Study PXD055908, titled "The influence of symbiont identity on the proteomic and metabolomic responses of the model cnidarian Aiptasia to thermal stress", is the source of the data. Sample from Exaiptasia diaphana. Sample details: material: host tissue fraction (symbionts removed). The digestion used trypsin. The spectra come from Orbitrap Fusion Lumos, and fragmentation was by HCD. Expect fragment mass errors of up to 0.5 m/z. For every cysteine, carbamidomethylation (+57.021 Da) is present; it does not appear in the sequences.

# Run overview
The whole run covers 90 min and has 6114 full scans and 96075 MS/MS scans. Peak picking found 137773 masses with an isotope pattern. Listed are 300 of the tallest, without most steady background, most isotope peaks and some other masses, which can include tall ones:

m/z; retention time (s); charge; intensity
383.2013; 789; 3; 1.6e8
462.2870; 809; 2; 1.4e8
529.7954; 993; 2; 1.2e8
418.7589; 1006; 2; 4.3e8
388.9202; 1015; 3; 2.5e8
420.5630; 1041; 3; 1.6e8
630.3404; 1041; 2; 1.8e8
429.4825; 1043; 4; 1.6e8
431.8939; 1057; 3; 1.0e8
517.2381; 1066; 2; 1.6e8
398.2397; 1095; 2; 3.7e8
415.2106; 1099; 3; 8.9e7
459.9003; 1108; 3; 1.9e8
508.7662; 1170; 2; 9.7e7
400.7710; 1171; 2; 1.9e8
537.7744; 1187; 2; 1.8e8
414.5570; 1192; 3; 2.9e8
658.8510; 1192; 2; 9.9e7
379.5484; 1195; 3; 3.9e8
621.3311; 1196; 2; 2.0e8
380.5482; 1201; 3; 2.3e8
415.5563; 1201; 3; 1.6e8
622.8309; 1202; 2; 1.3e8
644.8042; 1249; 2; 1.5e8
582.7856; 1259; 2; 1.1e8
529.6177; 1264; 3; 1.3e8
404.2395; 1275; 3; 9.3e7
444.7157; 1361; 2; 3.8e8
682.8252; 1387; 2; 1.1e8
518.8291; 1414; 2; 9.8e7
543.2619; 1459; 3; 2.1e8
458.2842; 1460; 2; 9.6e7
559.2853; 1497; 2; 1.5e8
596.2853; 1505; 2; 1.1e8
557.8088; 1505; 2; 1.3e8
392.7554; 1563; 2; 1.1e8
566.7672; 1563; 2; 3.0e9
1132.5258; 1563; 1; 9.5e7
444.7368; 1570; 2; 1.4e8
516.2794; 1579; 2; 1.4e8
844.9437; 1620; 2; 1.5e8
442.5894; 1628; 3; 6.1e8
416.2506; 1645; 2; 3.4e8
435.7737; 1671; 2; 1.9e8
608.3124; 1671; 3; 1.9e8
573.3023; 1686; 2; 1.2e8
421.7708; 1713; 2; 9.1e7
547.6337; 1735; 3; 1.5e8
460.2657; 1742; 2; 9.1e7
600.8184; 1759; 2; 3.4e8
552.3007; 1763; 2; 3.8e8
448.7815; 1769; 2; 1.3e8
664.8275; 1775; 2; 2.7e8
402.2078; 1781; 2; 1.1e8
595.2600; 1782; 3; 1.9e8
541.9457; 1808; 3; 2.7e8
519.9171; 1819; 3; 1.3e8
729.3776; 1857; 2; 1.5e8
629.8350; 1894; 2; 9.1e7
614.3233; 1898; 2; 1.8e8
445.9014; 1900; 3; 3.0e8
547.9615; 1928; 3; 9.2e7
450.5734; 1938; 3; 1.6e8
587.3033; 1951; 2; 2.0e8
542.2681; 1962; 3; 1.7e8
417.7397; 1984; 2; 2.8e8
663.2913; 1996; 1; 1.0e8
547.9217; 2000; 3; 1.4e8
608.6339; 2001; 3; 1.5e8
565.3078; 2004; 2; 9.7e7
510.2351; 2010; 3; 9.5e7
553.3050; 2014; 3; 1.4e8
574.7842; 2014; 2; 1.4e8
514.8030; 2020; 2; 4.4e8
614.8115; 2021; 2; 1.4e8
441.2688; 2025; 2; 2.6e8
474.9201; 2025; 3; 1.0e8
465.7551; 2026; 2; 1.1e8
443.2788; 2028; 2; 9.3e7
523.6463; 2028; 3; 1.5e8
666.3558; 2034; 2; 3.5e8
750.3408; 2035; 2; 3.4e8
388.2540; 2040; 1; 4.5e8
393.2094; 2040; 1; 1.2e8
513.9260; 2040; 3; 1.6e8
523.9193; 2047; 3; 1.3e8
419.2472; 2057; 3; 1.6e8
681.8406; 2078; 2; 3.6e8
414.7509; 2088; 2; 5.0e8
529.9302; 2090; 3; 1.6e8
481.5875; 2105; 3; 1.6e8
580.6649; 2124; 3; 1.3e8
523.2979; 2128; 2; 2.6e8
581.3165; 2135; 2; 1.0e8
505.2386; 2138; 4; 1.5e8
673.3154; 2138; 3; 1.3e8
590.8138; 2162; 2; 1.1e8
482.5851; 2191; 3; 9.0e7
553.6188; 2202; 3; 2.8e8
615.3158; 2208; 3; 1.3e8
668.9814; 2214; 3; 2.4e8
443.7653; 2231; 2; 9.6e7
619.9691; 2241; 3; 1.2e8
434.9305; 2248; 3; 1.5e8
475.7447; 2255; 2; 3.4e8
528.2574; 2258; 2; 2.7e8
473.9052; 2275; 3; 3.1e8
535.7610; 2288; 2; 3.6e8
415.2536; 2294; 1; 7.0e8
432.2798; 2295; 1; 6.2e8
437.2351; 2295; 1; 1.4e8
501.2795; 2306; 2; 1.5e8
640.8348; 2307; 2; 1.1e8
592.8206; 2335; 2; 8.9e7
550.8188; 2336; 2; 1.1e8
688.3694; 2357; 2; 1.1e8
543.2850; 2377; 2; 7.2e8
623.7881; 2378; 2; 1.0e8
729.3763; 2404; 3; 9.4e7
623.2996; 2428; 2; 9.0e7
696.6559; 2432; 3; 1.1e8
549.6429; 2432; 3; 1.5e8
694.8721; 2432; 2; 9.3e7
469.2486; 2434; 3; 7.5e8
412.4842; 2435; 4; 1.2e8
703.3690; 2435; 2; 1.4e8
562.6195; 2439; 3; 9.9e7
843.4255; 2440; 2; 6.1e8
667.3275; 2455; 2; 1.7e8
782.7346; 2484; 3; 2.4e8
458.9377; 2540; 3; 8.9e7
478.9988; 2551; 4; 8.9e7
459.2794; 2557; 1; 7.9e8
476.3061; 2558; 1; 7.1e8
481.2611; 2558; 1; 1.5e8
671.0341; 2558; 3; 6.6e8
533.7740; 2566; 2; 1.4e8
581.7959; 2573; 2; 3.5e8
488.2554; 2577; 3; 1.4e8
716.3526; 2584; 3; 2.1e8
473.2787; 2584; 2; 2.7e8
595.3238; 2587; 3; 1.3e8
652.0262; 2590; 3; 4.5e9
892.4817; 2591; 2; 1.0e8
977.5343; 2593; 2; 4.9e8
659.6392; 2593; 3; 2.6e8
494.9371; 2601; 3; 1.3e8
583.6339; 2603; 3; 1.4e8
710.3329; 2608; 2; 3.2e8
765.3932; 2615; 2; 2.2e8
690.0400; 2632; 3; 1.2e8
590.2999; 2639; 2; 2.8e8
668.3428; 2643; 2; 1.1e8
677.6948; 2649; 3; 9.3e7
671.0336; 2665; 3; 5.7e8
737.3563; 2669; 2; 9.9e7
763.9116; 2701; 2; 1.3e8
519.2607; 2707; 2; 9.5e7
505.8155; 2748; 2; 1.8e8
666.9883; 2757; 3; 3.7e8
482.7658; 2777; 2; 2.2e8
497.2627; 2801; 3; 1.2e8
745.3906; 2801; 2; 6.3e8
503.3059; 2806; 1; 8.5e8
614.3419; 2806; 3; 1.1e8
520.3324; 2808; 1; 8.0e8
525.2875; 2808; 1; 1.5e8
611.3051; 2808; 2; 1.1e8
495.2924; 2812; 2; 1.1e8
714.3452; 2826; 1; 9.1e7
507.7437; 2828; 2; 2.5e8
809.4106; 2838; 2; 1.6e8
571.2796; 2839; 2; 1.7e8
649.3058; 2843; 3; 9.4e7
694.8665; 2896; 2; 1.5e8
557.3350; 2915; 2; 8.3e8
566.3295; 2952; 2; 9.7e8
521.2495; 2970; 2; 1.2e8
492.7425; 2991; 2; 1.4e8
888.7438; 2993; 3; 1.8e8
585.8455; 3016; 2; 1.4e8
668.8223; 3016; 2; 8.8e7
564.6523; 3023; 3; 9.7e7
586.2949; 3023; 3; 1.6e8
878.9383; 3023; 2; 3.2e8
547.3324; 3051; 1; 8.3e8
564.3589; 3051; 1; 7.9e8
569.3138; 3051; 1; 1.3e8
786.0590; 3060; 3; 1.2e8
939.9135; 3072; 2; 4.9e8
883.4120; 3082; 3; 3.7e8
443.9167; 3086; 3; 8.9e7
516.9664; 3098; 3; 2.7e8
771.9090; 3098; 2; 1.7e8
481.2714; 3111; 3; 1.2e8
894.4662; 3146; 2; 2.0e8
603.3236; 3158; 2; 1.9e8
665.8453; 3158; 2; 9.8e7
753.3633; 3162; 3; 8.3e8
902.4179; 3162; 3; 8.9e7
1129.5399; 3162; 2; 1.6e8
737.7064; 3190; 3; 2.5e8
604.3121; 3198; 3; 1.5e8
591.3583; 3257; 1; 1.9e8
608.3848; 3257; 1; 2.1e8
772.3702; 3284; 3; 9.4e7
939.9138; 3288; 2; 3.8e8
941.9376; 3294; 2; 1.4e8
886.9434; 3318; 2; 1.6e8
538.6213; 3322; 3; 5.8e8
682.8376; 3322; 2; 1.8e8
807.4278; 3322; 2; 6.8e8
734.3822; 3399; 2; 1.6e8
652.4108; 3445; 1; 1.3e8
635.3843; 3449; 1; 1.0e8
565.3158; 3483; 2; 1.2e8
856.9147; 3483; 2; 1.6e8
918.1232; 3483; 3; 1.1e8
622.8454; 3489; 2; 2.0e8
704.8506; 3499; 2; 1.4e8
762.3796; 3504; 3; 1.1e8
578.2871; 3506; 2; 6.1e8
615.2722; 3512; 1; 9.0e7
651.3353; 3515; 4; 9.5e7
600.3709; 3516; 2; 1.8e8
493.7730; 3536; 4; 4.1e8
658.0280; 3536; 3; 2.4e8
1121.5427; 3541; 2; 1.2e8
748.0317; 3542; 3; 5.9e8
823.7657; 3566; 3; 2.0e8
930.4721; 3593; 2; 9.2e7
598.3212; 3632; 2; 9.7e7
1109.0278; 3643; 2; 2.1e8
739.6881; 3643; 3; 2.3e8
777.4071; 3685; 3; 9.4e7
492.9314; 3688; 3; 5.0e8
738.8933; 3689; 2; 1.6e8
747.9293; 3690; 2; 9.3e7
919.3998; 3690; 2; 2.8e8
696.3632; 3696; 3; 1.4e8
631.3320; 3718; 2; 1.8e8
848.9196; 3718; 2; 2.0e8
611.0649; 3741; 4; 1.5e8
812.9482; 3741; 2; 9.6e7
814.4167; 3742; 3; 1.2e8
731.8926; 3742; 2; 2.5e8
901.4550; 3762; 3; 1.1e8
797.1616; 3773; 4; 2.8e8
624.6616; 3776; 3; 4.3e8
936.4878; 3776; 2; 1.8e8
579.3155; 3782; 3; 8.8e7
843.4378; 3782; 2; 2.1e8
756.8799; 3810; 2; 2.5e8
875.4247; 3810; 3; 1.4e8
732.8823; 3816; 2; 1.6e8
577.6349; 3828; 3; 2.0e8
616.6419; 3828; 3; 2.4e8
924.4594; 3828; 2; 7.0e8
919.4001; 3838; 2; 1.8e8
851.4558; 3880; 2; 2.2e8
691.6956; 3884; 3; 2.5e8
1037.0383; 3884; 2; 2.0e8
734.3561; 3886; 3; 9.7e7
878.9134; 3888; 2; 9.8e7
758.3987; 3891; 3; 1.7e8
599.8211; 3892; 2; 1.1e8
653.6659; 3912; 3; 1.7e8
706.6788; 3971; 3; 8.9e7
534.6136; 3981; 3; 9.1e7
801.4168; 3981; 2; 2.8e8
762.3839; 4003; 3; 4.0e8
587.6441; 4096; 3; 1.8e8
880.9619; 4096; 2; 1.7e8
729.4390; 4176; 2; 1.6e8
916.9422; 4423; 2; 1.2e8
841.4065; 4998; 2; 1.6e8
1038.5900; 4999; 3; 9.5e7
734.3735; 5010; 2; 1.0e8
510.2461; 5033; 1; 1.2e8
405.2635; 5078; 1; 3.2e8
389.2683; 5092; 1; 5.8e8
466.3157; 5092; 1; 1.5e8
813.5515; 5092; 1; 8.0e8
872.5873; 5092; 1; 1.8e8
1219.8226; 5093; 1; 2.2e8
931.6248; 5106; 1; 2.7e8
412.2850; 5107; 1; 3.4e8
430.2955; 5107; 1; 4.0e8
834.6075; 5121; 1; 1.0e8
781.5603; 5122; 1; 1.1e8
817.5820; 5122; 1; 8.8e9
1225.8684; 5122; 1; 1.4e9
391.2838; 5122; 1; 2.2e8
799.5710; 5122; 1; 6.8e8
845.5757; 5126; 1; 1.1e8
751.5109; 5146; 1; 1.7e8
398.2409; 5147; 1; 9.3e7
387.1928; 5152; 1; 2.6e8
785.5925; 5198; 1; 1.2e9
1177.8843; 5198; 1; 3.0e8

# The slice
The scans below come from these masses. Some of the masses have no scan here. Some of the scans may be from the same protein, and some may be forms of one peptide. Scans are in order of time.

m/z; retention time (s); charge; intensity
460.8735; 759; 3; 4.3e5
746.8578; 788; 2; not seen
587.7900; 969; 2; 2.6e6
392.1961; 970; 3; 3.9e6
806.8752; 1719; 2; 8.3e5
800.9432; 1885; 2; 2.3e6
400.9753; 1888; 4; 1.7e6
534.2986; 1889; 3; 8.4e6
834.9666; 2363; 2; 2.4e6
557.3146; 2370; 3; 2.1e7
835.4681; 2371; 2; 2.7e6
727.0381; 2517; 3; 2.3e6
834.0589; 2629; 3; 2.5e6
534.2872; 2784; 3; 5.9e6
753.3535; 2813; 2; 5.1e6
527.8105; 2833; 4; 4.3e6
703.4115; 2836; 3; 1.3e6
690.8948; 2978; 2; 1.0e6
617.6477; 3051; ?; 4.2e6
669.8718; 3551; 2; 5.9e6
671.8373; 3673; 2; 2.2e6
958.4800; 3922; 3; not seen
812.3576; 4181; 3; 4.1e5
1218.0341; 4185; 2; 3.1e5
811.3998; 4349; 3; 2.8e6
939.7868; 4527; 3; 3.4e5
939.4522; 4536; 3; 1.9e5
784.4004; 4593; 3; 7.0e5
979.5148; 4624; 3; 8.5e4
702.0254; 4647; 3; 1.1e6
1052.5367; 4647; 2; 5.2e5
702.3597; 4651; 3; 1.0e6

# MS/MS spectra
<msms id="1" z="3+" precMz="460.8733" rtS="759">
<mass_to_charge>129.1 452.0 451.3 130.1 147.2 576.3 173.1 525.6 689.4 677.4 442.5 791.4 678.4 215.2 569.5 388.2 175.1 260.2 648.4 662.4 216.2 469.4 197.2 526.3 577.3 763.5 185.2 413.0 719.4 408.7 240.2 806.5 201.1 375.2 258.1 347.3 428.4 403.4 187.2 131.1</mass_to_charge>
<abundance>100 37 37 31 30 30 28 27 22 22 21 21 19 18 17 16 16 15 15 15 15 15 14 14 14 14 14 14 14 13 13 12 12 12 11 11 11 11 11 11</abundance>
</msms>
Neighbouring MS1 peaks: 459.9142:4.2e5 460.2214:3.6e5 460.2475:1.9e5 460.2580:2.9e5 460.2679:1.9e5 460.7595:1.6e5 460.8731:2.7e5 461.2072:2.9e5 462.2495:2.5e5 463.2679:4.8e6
Interpreted peaks: 175.1 is y1, 388.2 is y4, 662.4 is y6, 469.4 is y8^2, 569.5 is y10^2, 173.1 is b2, 719.4 is b7
Best candidate: DGASIDCHHGVGR - 75%
From: Uncharacterized protein (A0A913YMW3), if the peptide is right

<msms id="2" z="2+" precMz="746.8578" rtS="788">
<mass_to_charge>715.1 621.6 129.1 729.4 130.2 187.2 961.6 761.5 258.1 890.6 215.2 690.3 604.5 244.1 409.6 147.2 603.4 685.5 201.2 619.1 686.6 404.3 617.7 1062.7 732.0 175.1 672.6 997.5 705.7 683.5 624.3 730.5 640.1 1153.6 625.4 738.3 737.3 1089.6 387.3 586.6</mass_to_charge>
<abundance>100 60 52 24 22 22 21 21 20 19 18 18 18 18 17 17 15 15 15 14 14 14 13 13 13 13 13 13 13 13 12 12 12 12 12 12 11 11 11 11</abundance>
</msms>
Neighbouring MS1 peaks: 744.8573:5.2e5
Interpreted peaks: 147.2 is y1, 244.1 is y2, 690.3 is y7, 761.5 is y8, 961.6 is y10, 1062.7 is y11, 640.1 is y13^2, 215.2 is b2, 129.1 is y1-H2O, 187.2 is a2, 603.4 is y6 or b6, 890.6 is y9 or b9
Best candidate: DVTDTAEASGSSKPK - 99%
From: BTB domain-containing protein (A0A913Y9M9)

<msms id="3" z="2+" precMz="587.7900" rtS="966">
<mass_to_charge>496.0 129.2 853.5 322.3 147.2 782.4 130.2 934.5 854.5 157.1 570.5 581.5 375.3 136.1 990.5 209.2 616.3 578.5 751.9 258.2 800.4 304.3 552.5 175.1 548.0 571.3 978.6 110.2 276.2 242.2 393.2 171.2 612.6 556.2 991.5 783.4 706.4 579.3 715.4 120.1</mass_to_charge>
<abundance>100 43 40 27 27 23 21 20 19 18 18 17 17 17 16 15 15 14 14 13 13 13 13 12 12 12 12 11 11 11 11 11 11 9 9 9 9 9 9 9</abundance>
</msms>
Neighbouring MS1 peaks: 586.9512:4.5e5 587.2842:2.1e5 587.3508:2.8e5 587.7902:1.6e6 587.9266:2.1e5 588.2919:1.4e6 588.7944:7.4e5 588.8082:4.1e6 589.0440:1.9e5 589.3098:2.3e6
Interpreted peaks: 147.2 is y1, 276.2 is y2, 782.4 is y6, 853.5 is y7, 990.5 is y8, 496.0 is y8^2, 552.5 is y9^2, 322.3 is b3, 393.2 is b4, 556.2 is b5, 800.4 is b7, 129.2 is y1-H2O, 258.2 is y2-H2O, 304.3 is b3-H2O, 157.1 is a2, 375.3 is y3 or b4-H2O, 110.2 is H immonium, 136.1 is Y immonium, 783.4 is y6 M+1, 854.5 is y7 M+1, 991.5 is y8 M+1
Best candidate: AIHAYEDVEK - 99%
From: Large ribosomal subunit protein uL4 C-terminal domain-containing protein (A0A913Y4R5)

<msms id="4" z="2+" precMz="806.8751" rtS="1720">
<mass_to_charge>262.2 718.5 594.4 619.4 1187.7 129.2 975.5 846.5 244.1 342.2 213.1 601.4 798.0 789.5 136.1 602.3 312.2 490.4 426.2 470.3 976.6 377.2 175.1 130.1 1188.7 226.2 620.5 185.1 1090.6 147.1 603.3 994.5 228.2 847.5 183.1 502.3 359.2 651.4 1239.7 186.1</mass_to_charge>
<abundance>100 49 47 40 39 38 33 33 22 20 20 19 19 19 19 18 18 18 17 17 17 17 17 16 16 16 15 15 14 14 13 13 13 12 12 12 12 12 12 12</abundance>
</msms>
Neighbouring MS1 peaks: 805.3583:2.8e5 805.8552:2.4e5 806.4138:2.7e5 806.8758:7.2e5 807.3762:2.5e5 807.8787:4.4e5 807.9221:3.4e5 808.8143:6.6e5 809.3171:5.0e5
Interpreted peaks: 175.1 is y1, 262.2 is y2, 377.2 is y3, 490.4 is y4, 619.4 is y5, 718.5 is y6, 846.5 is y7, 975.5 is y8, 1090.6 is y9, 1187.7 is y10, 594.4 is y10^2, 651.4 is y11^2, 183.1 is b2, 312.2 is b3, 426.2 is b4, 994.5 is b9, 244.1 is y2-H2O, 359.2 is y3-H2O, 601.4 is y5-H2O, 798.0 is prec-H2O^2, 620.5 is y5 M+1, 847.5 is y7 M+1, 976.6 is y8 M+1, 1188.7 is y10 M+1
Best candidate: (-17.03)-QAENPDEKVEIDSR - 99%
From: 26S proteasome non-ATPase regulatory subunit 1 (A0A913WWI9)

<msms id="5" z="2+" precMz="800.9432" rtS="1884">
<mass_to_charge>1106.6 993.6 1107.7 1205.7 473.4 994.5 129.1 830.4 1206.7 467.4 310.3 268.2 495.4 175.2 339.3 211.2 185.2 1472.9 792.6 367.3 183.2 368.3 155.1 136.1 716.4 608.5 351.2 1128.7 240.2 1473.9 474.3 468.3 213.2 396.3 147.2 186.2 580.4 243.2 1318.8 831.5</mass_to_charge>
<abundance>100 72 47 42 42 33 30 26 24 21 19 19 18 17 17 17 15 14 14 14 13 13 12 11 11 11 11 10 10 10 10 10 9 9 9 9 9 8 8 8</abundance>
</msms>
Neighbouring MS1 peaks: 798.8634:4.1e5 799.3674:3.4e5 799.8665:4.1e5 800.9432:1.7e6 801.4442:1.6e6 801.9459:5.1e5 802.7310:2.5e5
Interpreted peaks: 175.2 is y1, 473.4 is y4, 716.4 is y6, 830.4 is y7, 993.6 is y8, 1106.6 is y9, 1205.7 is y10, 1318.8 is y11, 1472.9 is y13, 186.2 is b2, 396.3 is b4, 495.4 is b5, 608.5 is b6, 1128.7 is b10, 467.4 is a5, 580.4 is a6, 136.1 is Y immonium, 474.3 is y4 M+1, 831.5 is y7 M+1, 994.5 is y8 M+1, 1107.7 is y9 M+1, 1206.7 is y10 M+1, 1473.9 is y13 M+1
Best candidate: KGPLVIYNQDQGIR - 99%
From: Large ribosomal subunit protein uL4 C-terminal domain-containing protein (A0A913Y4R5)

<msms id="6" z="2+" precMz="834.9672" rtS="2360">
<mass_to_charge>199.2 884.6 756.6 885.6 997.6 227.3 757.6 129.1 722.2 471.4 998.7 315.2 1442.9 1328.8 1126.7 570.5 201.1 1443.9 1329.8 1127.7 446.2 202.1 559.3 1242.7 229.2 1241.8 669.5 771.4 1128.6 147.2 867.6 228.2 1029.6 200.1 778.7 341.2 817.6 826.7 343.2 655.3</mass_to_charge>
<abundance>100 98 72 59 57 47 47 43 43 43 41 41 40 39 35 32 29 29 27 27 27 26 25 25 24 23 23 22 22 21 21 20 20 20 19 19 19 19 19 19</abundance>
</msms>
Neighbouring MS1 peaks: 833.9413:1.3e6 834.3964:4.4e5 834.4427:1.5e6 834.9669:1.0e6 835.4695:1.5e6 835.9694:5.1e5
Interpreted peaks: 147.2 is y1, 315.2 is y3, 471.4 is y4, 570.5 is y5, 669.5 is y6, 756.6 is y7, 884.6 is y8, 997.6 is y9, 1126.7 is y10, 1241.8 is y11, 1328.8 is y12, 1442.9 is y13, 722.2 is y13^2, 778.7 is y14^2, 227.3 is b2, 341.2 is b3, 129.1 is y1-H2O, 201.1 is y2-NH3, 867.6 is y8-NH3, 655.3 is b6-NH3, 199.2 is a2, 885.6 is y8 M+1, 998.7 is y9 M+1, 1127.7 is y10 M+1, 1329.8 is y12 M+1, 1443.9 is y13 M+1
Best candidate: LINSDEIQSVVRPAK - 99%
From: Large ribosomal subunit protein uL4 C-terminal domain-containing protein (A0A913Y4R5)

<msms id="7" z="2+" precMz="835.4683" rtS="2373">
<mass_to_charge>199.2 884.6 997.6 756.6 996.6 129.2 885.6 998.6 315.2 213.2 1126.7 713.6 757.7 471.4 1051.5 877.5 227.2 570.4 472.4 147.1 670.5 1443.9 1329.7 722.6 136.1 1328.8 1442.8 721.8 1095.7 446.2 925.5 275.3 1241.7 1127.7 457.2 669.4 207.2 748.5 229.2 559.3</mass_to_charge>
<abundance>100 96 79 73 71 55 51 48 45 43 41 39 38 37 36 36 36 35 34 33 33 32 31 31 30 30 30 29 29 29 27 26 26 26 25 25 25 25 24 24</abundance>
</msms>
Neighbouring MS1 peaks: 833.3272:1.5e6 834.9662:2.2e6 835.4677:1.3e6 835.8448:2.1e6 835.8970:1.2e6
Interpreted peaks: 147.1 is y1, 315.2 is y3, 471.4 is y4, 570.4 is y5, 669.4 is y6, 756.6 is y7, 884.6 is y8, 997.6 is y9, 1126.7 is y10, 1241.7 is y11, 1328.8 is y12, 1442.8 is y13, 721.8 is y13^2, 227.2 is b2, 129.2 is y1-H2O, 199.2 is a2, 757.7 is y7 M+1, 885.6 is y8 M+1, 998.6 is y9 M+1, 1127.7 is y10 M+1, 1329.7 is y12 M+1, 1443.9 is y13 M+1
Best candidate: LINSDEIQSVVRPAK isolated at M+1 - 99%
From: Large ribosomal subunit protein uL4 C-terminal domain-containing protein (A0A913Y4R5)

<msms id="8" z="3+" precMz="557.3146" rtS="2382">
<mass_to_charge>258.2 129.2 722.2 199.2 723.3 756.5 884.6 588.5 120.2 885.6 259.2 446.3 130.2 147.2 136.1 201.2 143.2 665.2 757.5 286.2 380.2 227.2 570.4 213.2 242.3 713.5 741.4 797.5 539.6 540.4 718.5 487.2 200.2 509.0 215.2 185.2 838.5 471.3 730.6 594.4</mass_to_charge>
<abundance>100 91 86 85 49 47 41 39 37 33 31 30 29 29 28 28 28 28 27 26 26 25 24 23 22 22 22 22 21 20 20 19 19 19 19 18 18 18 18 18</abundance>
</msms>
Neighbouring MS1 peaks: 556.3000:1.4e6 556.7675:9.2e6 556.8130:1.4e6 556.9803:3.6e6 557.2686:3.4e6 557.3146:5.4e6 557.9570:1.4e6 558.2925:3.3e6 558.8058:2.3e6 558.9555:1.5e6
Interpreted peaks: 147.2 is y1, 471.3 is y4, 570.4 is y5, 756.5 is y7, 884.6 is y8, 665.2 is y12^2, 722.2 is y13^2, 227.2 is b2, 129.2 is y1-H2O, 201.2 is y2-NH3, 199.2 is a2, 757.5 is y7 M+1
Best candidate: LINSDEIQSVVRPAK isolated at M+1 - 99%
From: Large ribosomal subunit protein uL4 C-terminal domain-containing protein (A0A913Y4R5)

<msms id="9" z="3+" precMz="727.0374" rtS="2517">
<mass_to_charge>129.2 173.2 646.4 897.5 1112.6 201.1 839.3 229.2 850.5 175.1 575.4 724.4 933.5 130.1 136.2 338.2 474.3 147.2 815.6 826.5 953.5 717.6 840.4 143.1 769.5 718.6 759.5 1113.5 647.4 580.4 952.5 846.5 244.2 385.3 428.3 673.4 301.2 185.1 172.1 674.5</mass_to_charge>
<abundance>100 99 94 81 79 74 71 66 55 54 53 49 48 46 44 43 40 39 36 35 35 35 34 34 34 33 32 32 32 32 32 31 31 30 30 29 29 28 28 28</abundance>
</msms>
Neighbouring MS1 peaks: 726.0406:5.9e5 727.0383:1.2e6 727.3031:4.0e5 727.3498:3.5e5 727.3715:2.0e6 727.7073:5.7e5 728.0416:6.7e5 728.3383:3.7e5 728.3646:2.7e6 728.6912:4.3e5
Interpreted peaks: 175.1 is y1, 474.3 is y4, 575.4 is y5, 646.4 is y6, 759.5 is y7, 846.5 is y8, 933.5 is y9, 301.2 is b6^2, 815.6 is b8, 897.5 is b18^2, 172.1 is a2, 647.4 is y6 M+1
Best candidate: KASLTVQSICSASSIATSPDR - 99%
From: Receptor protein-tyrosine kinase (A0A913X049)

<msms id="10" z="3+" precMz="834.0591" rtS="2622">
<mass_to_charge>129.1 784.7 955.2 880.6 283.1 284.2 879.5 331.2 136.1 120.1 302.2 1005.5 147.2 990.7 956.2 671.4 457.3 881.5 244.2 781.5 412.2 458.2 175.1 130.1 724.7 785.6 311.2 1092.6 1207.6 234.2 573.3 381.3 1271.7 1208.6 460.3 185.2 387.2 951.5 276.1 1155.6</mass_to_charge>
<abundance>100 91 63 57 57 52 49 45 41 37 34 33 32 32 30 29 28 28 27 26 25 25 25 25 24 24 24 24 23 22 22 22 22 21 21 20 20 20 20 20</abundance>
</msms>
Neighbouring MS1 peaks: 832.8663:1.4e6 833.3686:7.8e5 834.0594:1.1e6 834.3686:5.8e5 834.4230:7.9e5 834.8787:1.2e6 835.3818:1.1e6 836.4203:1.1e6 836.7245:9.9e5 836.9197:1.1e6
Interpreted peaks: 457.3 is y4, 671.4 is y6, 784.7 is y7, 1271.7 is y11, 955.2 is y17^2, 990.7 is y18^2, 185.2 is b2-H2O, 573.3 is b6-H2O, 175.1 is y1 or a2, 120.1 is F immonium, 785.6 is y7 M+1
Best candidate: SDSTEAPADKPEPDFQLVDNPAR isolated at M+1 - 85%
From: 26S proteasome non-ATPase regulatory subunit 1 (A0A913WWI9)

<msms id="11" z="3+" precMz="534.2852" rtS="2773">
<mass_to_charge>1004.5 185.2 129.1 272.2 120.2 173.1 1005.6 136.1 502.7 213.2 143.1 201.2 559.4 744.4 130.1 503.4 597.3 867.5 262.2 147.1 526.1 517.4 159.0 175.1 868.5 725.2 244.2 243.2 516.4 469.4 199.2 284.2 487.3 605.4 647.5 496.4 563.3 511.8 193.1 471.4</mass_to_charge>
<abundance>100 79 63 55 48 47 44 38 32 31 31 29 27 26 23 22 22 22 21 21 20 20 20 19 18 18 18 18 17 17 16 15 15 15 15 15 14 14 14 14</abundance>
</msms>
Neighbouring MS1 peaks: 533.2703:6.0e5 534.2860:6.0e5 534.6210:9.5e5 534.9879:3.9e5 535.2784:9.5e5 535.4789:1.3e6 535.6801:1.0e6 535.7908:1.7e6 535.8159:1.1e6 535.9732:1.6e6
Interpreted peaks: 175.1 is y1, 272.2 is y2, 496.4 is y4, 744.4 is y6, 559.4 is y9^2, 213.2 is b2, 284.2 is b3, 185.2 is a2, 502.7 is y8^2 or b9^2, 1004.5 is y8 or b9, 120.2 is F immonium, 136.1 is Y immonium
Best candidate: VIAAELPYFTSHPR - 99%
From: Receptor protein-tyrosine kinase (A0A913X049)

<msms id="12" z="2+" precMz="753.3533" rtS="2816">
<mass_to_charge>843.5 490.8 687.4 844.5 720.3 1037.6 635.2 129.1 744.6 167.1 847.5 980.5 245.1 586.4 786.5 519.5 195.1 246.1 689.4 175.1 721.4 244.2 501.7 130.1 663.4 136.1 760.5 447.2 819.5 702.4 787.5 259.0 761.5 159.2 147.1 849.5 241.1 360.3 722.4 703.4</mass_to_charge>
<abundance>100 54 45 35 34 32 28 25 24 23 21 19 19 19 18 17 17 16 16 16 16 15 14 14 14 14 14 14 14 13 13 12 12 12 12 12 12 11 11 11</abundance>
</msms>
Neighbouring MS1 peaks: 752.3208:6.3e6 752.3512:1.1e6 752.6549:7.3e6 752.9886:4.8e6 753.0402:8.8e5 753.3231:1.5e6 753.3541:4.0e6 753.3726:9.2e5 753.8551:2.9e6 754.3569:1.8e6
Interpreted peaks: 175.1 is y1, 586.4 is y4, 687.4 is y5, 786.5 is y6, 843.5 is y7, 980.5 is y8, 490.8 is y8^2, 1037.6 is y9, 519.5 is y9^2, 663.4 is b6, 720.3 is b7, 819.5 is b8, 702.4 is b7-H2O, 744.6 is prec-H2O^2, 136.1 is Y immonium, 721.4 is b7 M+1, 844.5 is y7 M+1
Best candidate: (-17.03)-QDLEGHGVTFYTR - 99%
From: Globin domain-containing protein (A0A913YH82)

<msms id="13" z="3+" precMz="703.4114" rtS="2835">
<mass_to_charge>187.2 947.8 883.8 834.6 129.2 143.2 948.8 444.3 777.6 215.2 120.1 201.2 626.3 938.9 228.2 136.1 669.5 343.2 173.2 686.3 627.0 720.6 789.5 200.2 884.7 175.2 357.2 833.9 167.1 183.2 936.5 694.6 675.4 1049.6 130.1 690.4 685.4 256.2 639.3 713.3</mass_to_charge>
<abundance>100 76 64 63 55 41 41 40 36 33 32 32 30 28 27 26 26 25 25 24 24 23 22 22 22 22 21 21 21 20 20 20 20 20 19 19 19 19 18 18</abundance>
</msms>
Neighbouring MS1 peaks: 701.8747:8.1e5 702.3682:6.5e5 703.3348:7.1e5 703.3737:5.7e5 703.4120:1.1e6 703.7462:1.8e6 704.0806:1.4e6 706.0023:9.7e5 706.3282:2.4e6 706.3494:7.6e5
Interpreted peaks: 444.3 is y4, 777.6 is y14^2, 833.9 is y15^2, 883.8 is y16^2, 947.8 is y17^2, 215.2 is b2, 343.2 is b3, 129.2 is y1-H2O, 187.2 is a2, 669.5 is y6 or b6, 720.6 is y13^2 or b13^2, 120.1 is F immonium
Best candidate: TIQVLNAVRPAFEPKPLSK - 90%
From: Receptor protein-tyrosine kinase (A0A913X049)

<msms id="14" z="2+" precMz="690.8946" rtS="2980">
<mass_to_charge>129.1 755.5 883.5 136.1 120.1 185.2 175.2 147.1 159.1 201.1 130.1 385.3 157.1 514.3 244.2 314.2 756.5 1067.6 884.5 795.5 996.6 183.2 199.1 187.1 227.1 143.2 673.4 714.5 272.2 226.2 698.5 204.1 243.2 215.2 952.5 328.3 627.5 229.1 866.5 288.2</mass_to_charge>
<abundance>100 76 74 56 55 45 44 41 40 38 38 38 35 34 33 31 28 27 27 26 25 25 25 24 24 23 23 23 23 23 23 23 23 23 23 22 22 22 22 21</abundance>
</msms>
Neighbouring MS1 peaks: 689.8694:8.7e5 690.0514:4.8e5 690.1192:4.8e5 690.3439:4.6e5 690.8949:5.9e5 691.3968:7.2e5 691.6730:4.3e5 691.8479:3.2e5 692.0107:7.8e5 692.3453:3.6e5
Interpreted peaks: 175.2 is y1, 514.3 is y4, 627.5 is y5, 698.5 is y6, 755.5 is y7, 883.5 is y8, 996.6 is y9, 1067.6 is y10, 185.2 is b2, 314.2 is b3, 385.3 is b4, 866.5 is y8-NH3, 157.1 is a2 or y1-H2O, 756.5 is y7 M+1, 884.5 is y8 M+1
Best candidate: LAEAIQGALPLER - 99%
From: Selenoprotein O (A0A913YGD7)

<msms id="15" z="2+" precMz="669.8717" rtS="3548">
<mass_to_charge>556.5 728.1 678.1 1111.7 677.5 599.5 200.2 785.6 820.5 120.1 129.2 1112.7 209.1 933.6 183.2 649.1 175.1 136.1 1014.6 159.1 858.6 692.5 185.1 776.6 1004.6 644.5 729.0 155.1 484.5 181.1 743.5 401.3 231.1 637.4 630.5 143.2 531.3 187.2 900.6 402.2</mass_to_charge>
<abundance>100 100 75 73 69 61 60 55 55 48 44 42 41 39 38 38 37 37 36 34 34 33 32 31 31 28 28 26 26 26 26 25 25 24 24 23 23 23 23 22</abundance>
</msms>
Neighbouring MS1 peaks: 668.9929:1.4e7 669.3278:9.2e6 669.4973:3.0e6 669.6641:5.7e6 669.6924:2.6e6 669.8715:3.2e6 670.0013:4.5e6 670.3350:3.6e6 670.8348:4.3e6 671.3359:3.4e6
Interpreted peaks: 175.1 is y1, 630.5 is y5, 743.5 is y6, 858.6 is y7, 1014.6 is y9, 1111.7 is y10, 556.5 is y10^2, 200.2 is a2, 1112.7 is y10 M+1
Best candidate: NLPGVDLLQVDR - 99%
From: Large ribosomal subunit protein uL4 C-terminal domain-containing protein (A0A913Y4R5)

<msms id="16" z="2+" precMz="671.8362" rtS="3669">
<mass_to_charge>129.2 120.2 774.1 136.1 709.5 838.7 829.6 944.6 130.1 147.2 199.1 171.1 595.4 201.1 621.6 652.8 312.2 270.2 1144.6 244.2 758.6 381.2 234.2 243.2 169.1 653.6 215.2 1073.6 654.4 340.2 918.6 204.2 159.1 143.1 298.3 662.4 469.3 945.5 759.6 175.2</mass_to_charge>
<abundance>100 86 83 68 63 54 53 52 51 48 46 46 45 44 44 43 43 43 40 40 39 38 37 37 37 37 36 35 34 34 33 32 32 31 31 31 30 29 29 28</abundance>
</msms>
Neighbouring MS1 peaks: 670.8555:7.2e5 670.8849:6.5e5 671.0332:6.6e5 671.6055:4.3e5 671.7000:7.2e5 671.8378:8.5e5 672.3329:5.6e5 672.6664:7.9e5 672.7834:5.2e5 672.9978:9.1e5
Interpreted peaks: 147.2 is y1, 234.2 is y2, 381.2 is y3, 758.6 is y6, 944.6 is y7, 1073.6 is y8, 1144.6 is y9, 621.6 is y10^2, 199.1 is b2, 270.2 is b3, 129.2 is y1-H2O, 171.1 is a2, 120.2 is F immonium, 136.1 is Y immonium, 159.1 is W immonium, 945.5 is y7 M+1
Best candidate: TPAEWTYLFSK - 99%
From: Phospholipase B-like (A0A913YVF4)

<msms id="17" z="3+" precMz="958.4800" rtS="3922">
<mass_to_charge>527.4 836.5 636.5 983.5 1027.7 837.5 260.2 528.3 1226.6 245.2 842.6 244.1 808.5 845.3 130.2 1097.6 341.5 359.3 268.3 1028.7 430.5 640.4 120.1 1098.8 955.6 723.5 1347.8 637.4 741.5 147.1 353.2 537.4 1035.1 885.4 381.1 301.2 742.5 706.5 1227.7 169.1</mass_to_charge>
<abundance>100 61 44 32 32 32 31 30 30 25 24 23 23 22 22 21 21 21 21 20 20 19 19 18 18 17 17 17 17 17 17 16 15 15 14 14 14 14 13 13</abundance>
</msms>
Interpreted peaks: 147.1 is y1, 260.2 is y2, 359.3 is y3, 527.4 is y5, 640.4 is y6, 741.5 is y7, 842.6 is y8, 1027.7 is y10, 1347.8 is y12, 537.4 is b5, 636.5 is b6, 723.5 is b7, 836.5 is b8, 983.5 is b9, 1097.6 is b10, 1226.6 is b11, 130.2 is y1-NH3, 706.5 is b7-NH3, 808.5 is a8, 955.6 is a9, 120.1 is F immonium, 528.3 is y5 M+1, 637.4 is b6 M+1, 837.5 is b8 M+1, 1028.7 is y10 M+1, 1098.8 is b10 M+1, 1227.7 is b11 M+1
Best candidate: (+42.01)-AARPVVSIFNENGECCGQTTLPAVLK - 99%
From: Large ribosomal subunit protein uL4 C-terminal domain-containing protein (A0A913Y4R5)

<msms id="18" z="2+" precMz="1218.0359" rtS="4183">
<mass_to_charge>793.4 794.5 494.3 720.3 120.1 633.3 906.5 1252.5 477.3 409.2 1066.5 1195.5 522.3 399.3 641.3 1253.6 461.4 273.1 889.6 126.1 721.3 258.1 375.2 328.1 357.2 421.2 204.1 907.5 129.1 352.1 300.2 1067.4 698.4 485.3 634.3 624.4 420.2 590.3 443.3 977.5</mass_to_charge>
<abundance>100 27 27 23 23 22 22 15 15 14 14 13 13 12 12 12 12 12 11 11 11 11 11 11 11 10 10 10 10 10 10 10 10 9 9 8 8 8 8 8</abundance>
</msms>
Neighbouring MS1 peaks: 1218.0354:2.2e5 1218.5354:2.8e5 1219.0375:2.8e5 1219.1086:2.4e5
Interpreted peaks: 461.4 is y4, 633.3 is y6, 720.3 is y7, 906.5 is y8, 1066.5 is y9, 1195.5 is y10, 1252.5 is y11, 375.2 is b4, 522.3 is b5, 129.1 is y1-H2O, 258.1 is y2-H2O, 443.3 is y4-H2O, 300.2 is b3-H2O, 357.2 is b4-H2O, 494.3 is a5, 641.3 is a6, 698.4 is a7, 120.1 is F immonium, 634.3 is y6 M+1, 721.3 is y7 M+1, 907.5 is y8 M+1, 1067.4 is y9 M+1, 1253.6 is y11 M+1
Best candidate: LGFGFFGIQSEGECWSGDNAEK - 90%
From: Uncharacterized protein (A0A913YMW3)

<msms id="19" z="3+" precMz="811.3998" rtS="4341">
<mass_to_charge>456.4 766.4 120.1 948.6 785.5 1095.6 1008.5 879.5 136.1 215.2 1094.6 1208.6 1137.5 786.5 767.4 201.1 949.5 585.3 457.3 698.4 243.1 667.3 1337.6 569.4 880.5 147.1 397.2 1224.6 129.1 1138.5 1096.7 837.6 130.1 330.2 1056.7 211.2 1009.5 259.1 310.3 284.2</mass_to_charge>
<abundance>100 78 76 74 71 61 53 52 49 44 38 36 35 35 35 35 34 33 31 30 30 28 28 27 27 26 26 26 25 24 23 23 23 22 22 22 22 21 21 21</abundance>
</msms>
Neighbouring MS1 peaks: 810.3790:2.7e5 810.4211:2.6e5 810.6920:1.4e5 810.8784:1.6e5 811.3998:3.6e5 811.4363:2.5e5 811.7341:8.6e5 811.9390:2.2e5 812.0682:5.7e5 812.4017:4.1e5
Interpreted peaks: 147.1 is y1, 456.4 is y4, 585.3 is y5, 698.4 is y6, 785.5 is y7, 948.6 is y8, 1095.6 is y9, 1224.6 is y10, 667.3 is b6, 766.4 is b7, 879.5 is b8, 1008.5 is b9, 1137.5 is b10, 569.4 is b10^2, 1208.6 is b11, 1337.6 is b12, 129.1 is y1-H2O, 211.2 is b2-H2O, 201.1 is a2, 120.1 is F immonium, 136.1 is Y immonium, 457.3 is y4 M+1, 767.4 is b7 M+1, 786.5 is y7 M+1, 880.5 is b8 M+1, 949.5 is y8 M+1, 1009.5 is b9 M+1, 1096.7 is y9 M+1, 1138.5 is b10 M+1
Best candidate: DLHDEGVLEEAEFYSIEPLVK - 99%
From: BTB domain-containing protein (A0A913Y9M9)

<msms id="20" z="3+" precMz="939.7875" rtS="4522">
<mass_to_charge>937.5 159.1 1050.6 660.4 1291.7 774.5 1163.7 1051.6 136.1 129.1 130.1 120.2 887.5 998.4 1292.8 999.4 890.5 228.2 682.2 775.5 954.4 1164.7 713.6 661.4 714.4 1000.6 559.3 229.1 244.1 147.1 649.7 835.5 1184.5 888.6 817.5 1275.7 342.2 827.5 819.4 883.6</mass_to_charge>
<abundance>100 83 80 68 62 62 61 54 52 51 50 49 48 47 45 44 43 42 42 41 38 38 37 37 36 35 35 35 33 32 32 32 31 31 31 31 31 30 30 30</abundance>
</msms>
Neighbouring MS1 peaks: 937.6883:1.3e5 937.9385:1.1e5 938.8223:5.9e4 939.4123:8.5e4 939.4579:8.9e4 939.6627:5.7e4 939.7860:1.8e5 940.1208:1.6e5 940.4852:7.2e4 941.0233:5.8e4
Interpreted peaks: 147.1 is y1, 559.3 is y5, 774.5 is y7, 937.5 is y8, 1050.6 is y9, 1163.7 is y10, 1291.7 is y11, 890.5 is y22^3, 835.5 is b7, 998.4 is b8, 1184.5 is b9, 649.7 is b10^2, 713.6 is b11^2, 827.5 is b13^2, 883.6 is b14^2, 129.1 is y1-H2O, 120.2 is a1, 136.1 is Y immonium, 159.1 is W immonium, 1051.6 is y9 M+1, 1164.7 is y10 M+1, 1292.8 is y11 M+1
Best candidate: M(+15.99)KEEGDEYWNQVQLIYSQLEGLK isolated at M+1 - 99%
From: Phospholipase B-like (A0A913YVF4)

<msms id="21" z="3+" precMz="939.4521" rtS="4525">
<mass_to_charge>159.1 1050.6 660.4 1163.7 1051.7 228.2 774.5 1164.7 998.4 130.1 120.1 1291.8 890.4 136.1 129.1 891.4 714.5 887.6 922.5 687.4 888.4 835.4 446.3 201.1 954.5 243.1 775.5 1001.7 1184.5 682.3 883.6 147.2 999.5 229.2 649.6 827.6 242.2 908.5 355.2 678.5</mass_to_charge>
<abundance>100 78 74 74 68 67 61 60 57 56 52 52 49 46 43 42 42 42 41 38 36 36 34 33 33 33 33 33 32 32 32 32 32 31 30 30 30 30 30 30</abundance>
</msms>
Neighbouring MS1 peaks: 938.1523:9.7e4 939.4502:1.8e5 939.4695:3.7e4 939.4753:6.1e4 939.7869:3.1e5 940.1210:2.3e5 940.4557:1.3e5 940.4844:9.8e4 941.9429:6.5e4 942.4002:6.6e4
Interpreted peaks: 147.2 is y1, 446.3 is y4, 687.4 is y6, 774.5 is y7, 1050.6 is y9, 1163.7 is y10, 1291.8 is y11, 835.4 is b7, 998.4 is b8, 1184.5 is b9, 827.6 is b13^2, 129.1 is y1-H2O, 242.2 is y2-H2O, 120.1 is a1, 136.1 is Y immonium, 159.1 is W immonium, 775.5 is y7 M+1, 999.5 is b8 M+1, 1164.7 is y10 M+1
Best candidate: M(+15.99)KEEGDEYWNQVQLIYSQLEGLK - 98%
From: Phospholipase B-like (A0A913YVF4)

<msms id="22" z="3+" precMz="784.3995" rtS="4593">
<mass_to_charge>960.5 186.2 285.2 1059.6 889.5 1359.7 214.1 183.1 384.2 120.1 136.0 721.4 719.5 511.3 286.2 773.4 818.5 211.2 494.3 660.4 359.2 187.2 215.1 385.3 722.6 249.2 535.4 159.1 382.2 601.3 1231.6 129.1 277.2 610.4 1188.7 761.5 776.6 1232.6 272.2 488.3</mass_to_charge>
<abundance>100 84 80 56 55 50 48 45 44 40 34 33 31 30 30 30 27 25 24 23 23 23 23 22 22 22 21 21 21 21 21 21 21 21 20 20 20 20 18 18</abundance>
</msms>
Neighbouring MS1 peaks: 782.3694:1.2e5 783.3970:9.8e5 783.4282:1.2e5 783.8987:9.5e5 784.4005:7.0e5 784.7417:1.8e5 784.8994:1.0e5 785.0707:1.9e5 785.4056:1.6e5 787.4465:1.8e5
Interpreted peaks: -
Best candidate: no peptide assigned

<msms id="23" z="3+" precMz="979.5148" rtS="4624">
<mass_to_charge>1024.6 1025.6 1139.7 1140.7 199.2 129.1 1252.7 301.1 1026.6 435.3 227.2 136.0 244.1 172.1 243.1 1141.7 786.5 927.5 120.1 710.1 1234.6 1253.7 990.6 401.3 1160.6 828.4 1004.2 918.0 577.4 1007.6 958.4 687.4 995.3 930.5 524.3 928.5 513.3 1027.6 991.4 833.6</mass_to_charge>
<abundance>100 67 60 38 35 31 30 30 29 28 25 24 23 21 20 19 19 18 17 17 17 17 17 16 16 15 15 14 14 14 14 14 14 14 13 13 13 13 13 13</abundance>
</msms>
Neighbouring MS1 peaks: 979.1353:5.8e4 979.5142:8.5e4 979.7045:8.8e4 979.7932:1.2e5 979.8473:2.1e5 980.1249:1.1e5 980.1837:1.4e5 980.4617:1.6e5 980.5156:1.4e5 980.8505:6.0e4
Interpreted peaks: 435.3 is y3, 927.5 is y7, 1024.6 is y8, 1139.7 is y9, 1252.7 is y10, 227.2 is b2, 1160.6 is b10, 786.5 is b14^2, 1007.6 is y8-NH3, 1234.6 is y10-H2O, 199.2 is a2, 687.4 is a6, 120.1 is F immonium, 136.0 is Y immonium, 928.5 is y7 M+1, 1025.6 is y8 M+1, 1140.7 is y9 M+1, 1253.7 is y10 M+1
Best candidate: ILEEETGIKFPANELIDPTYIDFIR - 90%
From: 5-oxoprolinase (A0A913YF50)

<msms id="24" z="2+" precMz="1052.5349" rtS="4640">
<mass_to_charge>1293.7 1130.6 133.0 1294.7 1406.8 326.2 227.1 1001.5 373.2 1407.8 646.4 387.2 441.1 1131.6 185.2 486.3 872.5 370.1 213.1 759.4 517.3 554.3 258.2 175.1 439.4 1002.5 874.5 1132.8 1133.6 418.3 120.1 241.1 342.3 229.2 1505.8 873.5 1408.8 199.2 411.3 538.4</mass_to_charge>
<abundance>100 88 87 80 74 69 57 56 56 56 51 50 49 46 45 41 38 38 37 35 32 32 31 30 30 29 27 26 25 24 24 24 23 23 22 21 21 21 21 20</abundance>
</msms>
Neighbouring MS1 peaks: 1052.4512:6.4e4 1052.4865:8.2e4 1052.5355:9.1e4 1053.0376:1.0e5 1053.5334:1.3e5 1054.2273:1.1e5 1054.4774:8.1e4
Interpreted peaks: 175.1 is y1, 418.3 is y3, 517.3 is y4, 646.4 is y5, 759.4 is y6, 872.5 is y7, 1001.5 is y8, 1130.6 is y9, 1293.7 is y10, 1406.8 is y11, 1505.8 is y12, 213.1 is b2, 373.2 is b3, 185.2 is a2, 873.5 is y7 M+1, 1002.5 is y8 M+1, 1131.6 is y9 M+1, 1294.7 is y10 M+1, 1407.8 is y11 M+1
Best candidate: VLCPEVLYEEIIEVNER - 99%
From: 5-oxoprolinase (A0A913YF50)

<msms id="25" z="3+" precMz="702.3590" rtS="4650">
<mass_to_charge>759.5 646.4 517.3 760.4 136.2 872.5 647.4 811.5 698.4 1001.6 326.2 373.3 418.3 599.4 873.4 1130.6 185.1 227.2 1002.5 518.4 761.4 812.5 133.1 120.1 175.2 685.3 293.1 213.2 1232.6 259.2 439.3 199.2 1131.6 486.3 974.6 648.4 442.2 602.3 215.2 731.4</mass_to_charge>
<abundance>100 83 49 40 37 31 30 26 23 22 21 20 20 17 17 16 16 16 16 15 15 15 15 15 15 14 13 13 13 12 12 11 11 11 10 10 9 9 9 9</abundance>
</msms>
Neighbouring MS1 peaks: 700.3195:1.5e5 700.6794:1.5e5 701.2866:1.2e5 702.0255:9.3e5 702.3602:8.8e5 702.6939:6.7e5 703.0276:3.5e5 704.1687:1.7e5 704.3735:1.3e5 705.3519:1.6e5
Interpreted peaks: 175.2 is y1, 418.3 is y3, 517.3 is y4, 259.2 is y4^2, 646.4 is y5, 759.5 is y6, 872.5 is y7, 1001.6 is y8, 1130.6 is y9, 213.2 is b2, 373.3 is b3, 599.4 is b5, 698.4 is b6, 811.5 is b7, 974.6 is b8, 1232.6 is b10, 185.1 is a2, 136.2 is Y immonium, 518.4 is y4 M+1, 760.4 is y6 M+1, 812.5 is b7 M+1, 873.4 is y7 M+1, 1002.5 is y8 M+1, 1131.6 is y9 M+1
Best candidate: VLCPEVLYEEIIEVNER isolated at M+1 - 99%
From: 5-oxoprolinase (A0A913YF50)

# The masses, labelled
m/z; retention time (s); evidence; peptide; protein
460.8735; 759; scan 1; DGASIDCHHGVGR (uncertain); Uncharacterized protein (A0A913YMW3), if the peptide is right
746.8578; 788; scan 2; DVTDTAEASGSSKPK; BTB domain-containing protein (A0A913Y9M9)
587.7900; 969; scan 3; AIHAYEDVEK; Large ribosomal subunit protein uL4 C-terminal domain-containing protein (A0A913Y4R5)
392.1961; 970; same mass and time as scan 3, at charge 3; AIHAYEDVEK; Large ribosomal subunit protein uL4 C-terminal domain-containing protein (A0A913Y4R5)
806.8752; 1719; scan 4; (-17.03)-QAENPDEKVEIDSR; 26S proteasome non-ATPase regulatory subunit 1 (A0A913WWI9)
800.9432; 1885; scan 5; KGPLVIYNQDQGIR; Large ribosomal subunit protein uL4 C-terminal domain-containing protein (A0A913Y4R5)
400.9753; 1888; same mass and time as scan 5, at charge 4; KGPLVIYNQDQGIR; Large ribosomal subunit protein uL4 C-terminal domain-containing protein (A0A913Y4R5)
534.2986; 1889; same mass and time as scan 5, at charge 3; KGPLVIYNQDQGIR; Large ribosomal subunit protein uL4 C-terminal domain-containing protein (A0A913Y4R5)
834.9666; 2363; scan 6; LINSDEIQSVVRPAK; Large ribosomal subunit protein uL4 C-terminal domain-containing protein (A0A913Y4R5)
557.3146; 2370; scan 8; LINSDEIQSVVRPAK isolated at M+1; Large ribosomal subunit protein uL4 C-terminal domain-containing protein (A0A913Y4R5)
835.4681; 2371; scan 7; LINSDEIQSVVRPAK isolated at M+1; Large ribosomal subunit protein uL4 C-terminal domain-containing protein (A0A913Y4R5)
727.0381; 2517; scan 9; KASLTVQSICSASSIATSPDR; Receptor protein-tyrosine kinase (A0A913X049)
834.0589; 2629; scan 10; SDSTEAPADKPEPDFQLVDNPAR isolated at M+1; 26S proteasome non-ATPase regulatory subunit 1 (A0A913WWI9)
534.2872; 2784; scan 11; VIAAELPYFTSHPR; Receptor protein-tyrosine kinase (A0A913X049)
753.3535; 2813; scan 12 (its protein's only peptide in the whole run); (-17.03)-QDLEGHGVTFYTR; Globin domain-containing protein (A0A913YH82) (rests on one peptide)
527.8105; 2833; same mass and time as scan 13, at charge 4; TIQVLNAVRPAFEPKPLSK; Receptor protein-tyrosine kinase (A0A913X049)
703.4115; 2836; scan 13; TIQVLNAVRPAFEPKPLSK; Receptor protein-tyrosine kinase (A0A913X049)
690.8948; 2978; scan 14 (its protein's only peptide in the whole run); LAEAIQGALPLER; Selenoprotein O (A0A913YGD7) (rests on one peptide)
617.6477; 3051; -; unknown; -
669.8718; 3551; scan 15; NLPGVDLLQVDR; Large ribosomal subunit protein uL4 C-terminal domain-containing protein (A0A913Y4R5)
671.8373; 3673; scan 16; TPAEWTYLFSK; Phospholipase B-like (A0A913YVF4)
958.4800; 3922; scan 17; (+42.01)-AARPVVSIFNENGECCGQTTLPAVLK; Large ribosomal subunit protein uL4 C-terminal domain-containing protein (A0A913Y4R5)
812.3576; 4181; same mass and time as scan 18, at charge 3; LGFGFFGIQSEGECWSGDNAEK; Uncharacterized protein (A0A913YMW3)
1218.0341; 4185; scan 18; LGFGFFGIQSEGECWSGDNAEK; Uncharacterized protein (A0A913YMW3)
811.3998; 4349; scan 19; DLHDEGVLEEAEFYSIEPLVK; BTB domain-containing protein (A0A913Y9M9)
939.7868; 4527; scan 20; M(+15.99)KEEGDEYWNQVQLIYSQLEGLK isolated at M+1; Phospholipase B-like (A0A913YVF4)
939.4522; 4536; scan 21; M(+15.99)KEEGDEYWNQVQLIYSQLEGLK; Phospholipase B-like (A0A913YVF4)
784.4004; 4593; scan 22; unknown; -
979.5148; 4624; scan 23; ILEEETGIKFPANELIDPTYIDFIR; 5-oxoprolinase (A0A913YF50)
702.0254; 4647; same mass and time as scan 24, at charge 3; VLCPEVLYEEIIEVNER; 5-oxoprolinase (A0A913YF50)
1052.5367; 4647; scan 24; VLCPEVLYEEIIEVNER; 5-oxoprolinase (A0A913YF50)
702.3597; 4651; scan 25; VLCPEVLYEEIIEVNER isolated at M+1; 5-oxoprolinase (A0A913YF50)

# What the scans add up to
- Scans 2 and 19: 2 peptides of BTB domain-containing protein (A0A913Y9M9). These scans cover residues 85-105 and 179-193 of its 204 residues.
- Scans 3, 5, 6, 7, 8, 15 and 17: 5 peptides of Large ribosomal subunit protein uL4 C-terminal domain-containing protein (A0A913Y4R5). These scans cover residues 2-27, 171-180, 203-216, 221-232 and 290-304 of its 359 residues.
- Scans 4 and 10: 2 peptides of 26S proteasome non-ATPase regulatory subunit 1 (A0A913WWI9). These scans cover residues 118-131 and 924-946 of its 1019 residues.
- Scans 9, 11 and 13: 3 peptides of Receptor protein-tyrosine kinase (A0A913X049). These scans cover residues 119-139, 215-233 and 397-410 of its 1029 residues.
- Scans 16, 20 and 21: 2 peptides of Phospholipase B-like (A0A913YVF4). These scans cover residues 128-150 and 310-320 of its 380 residues.
- Scans 23, 24 and 25: 2 peptides of 5-oxoprolinase (A0A913YF50). These scans cover residues 56-80 and 125-141 of its 1088 residues.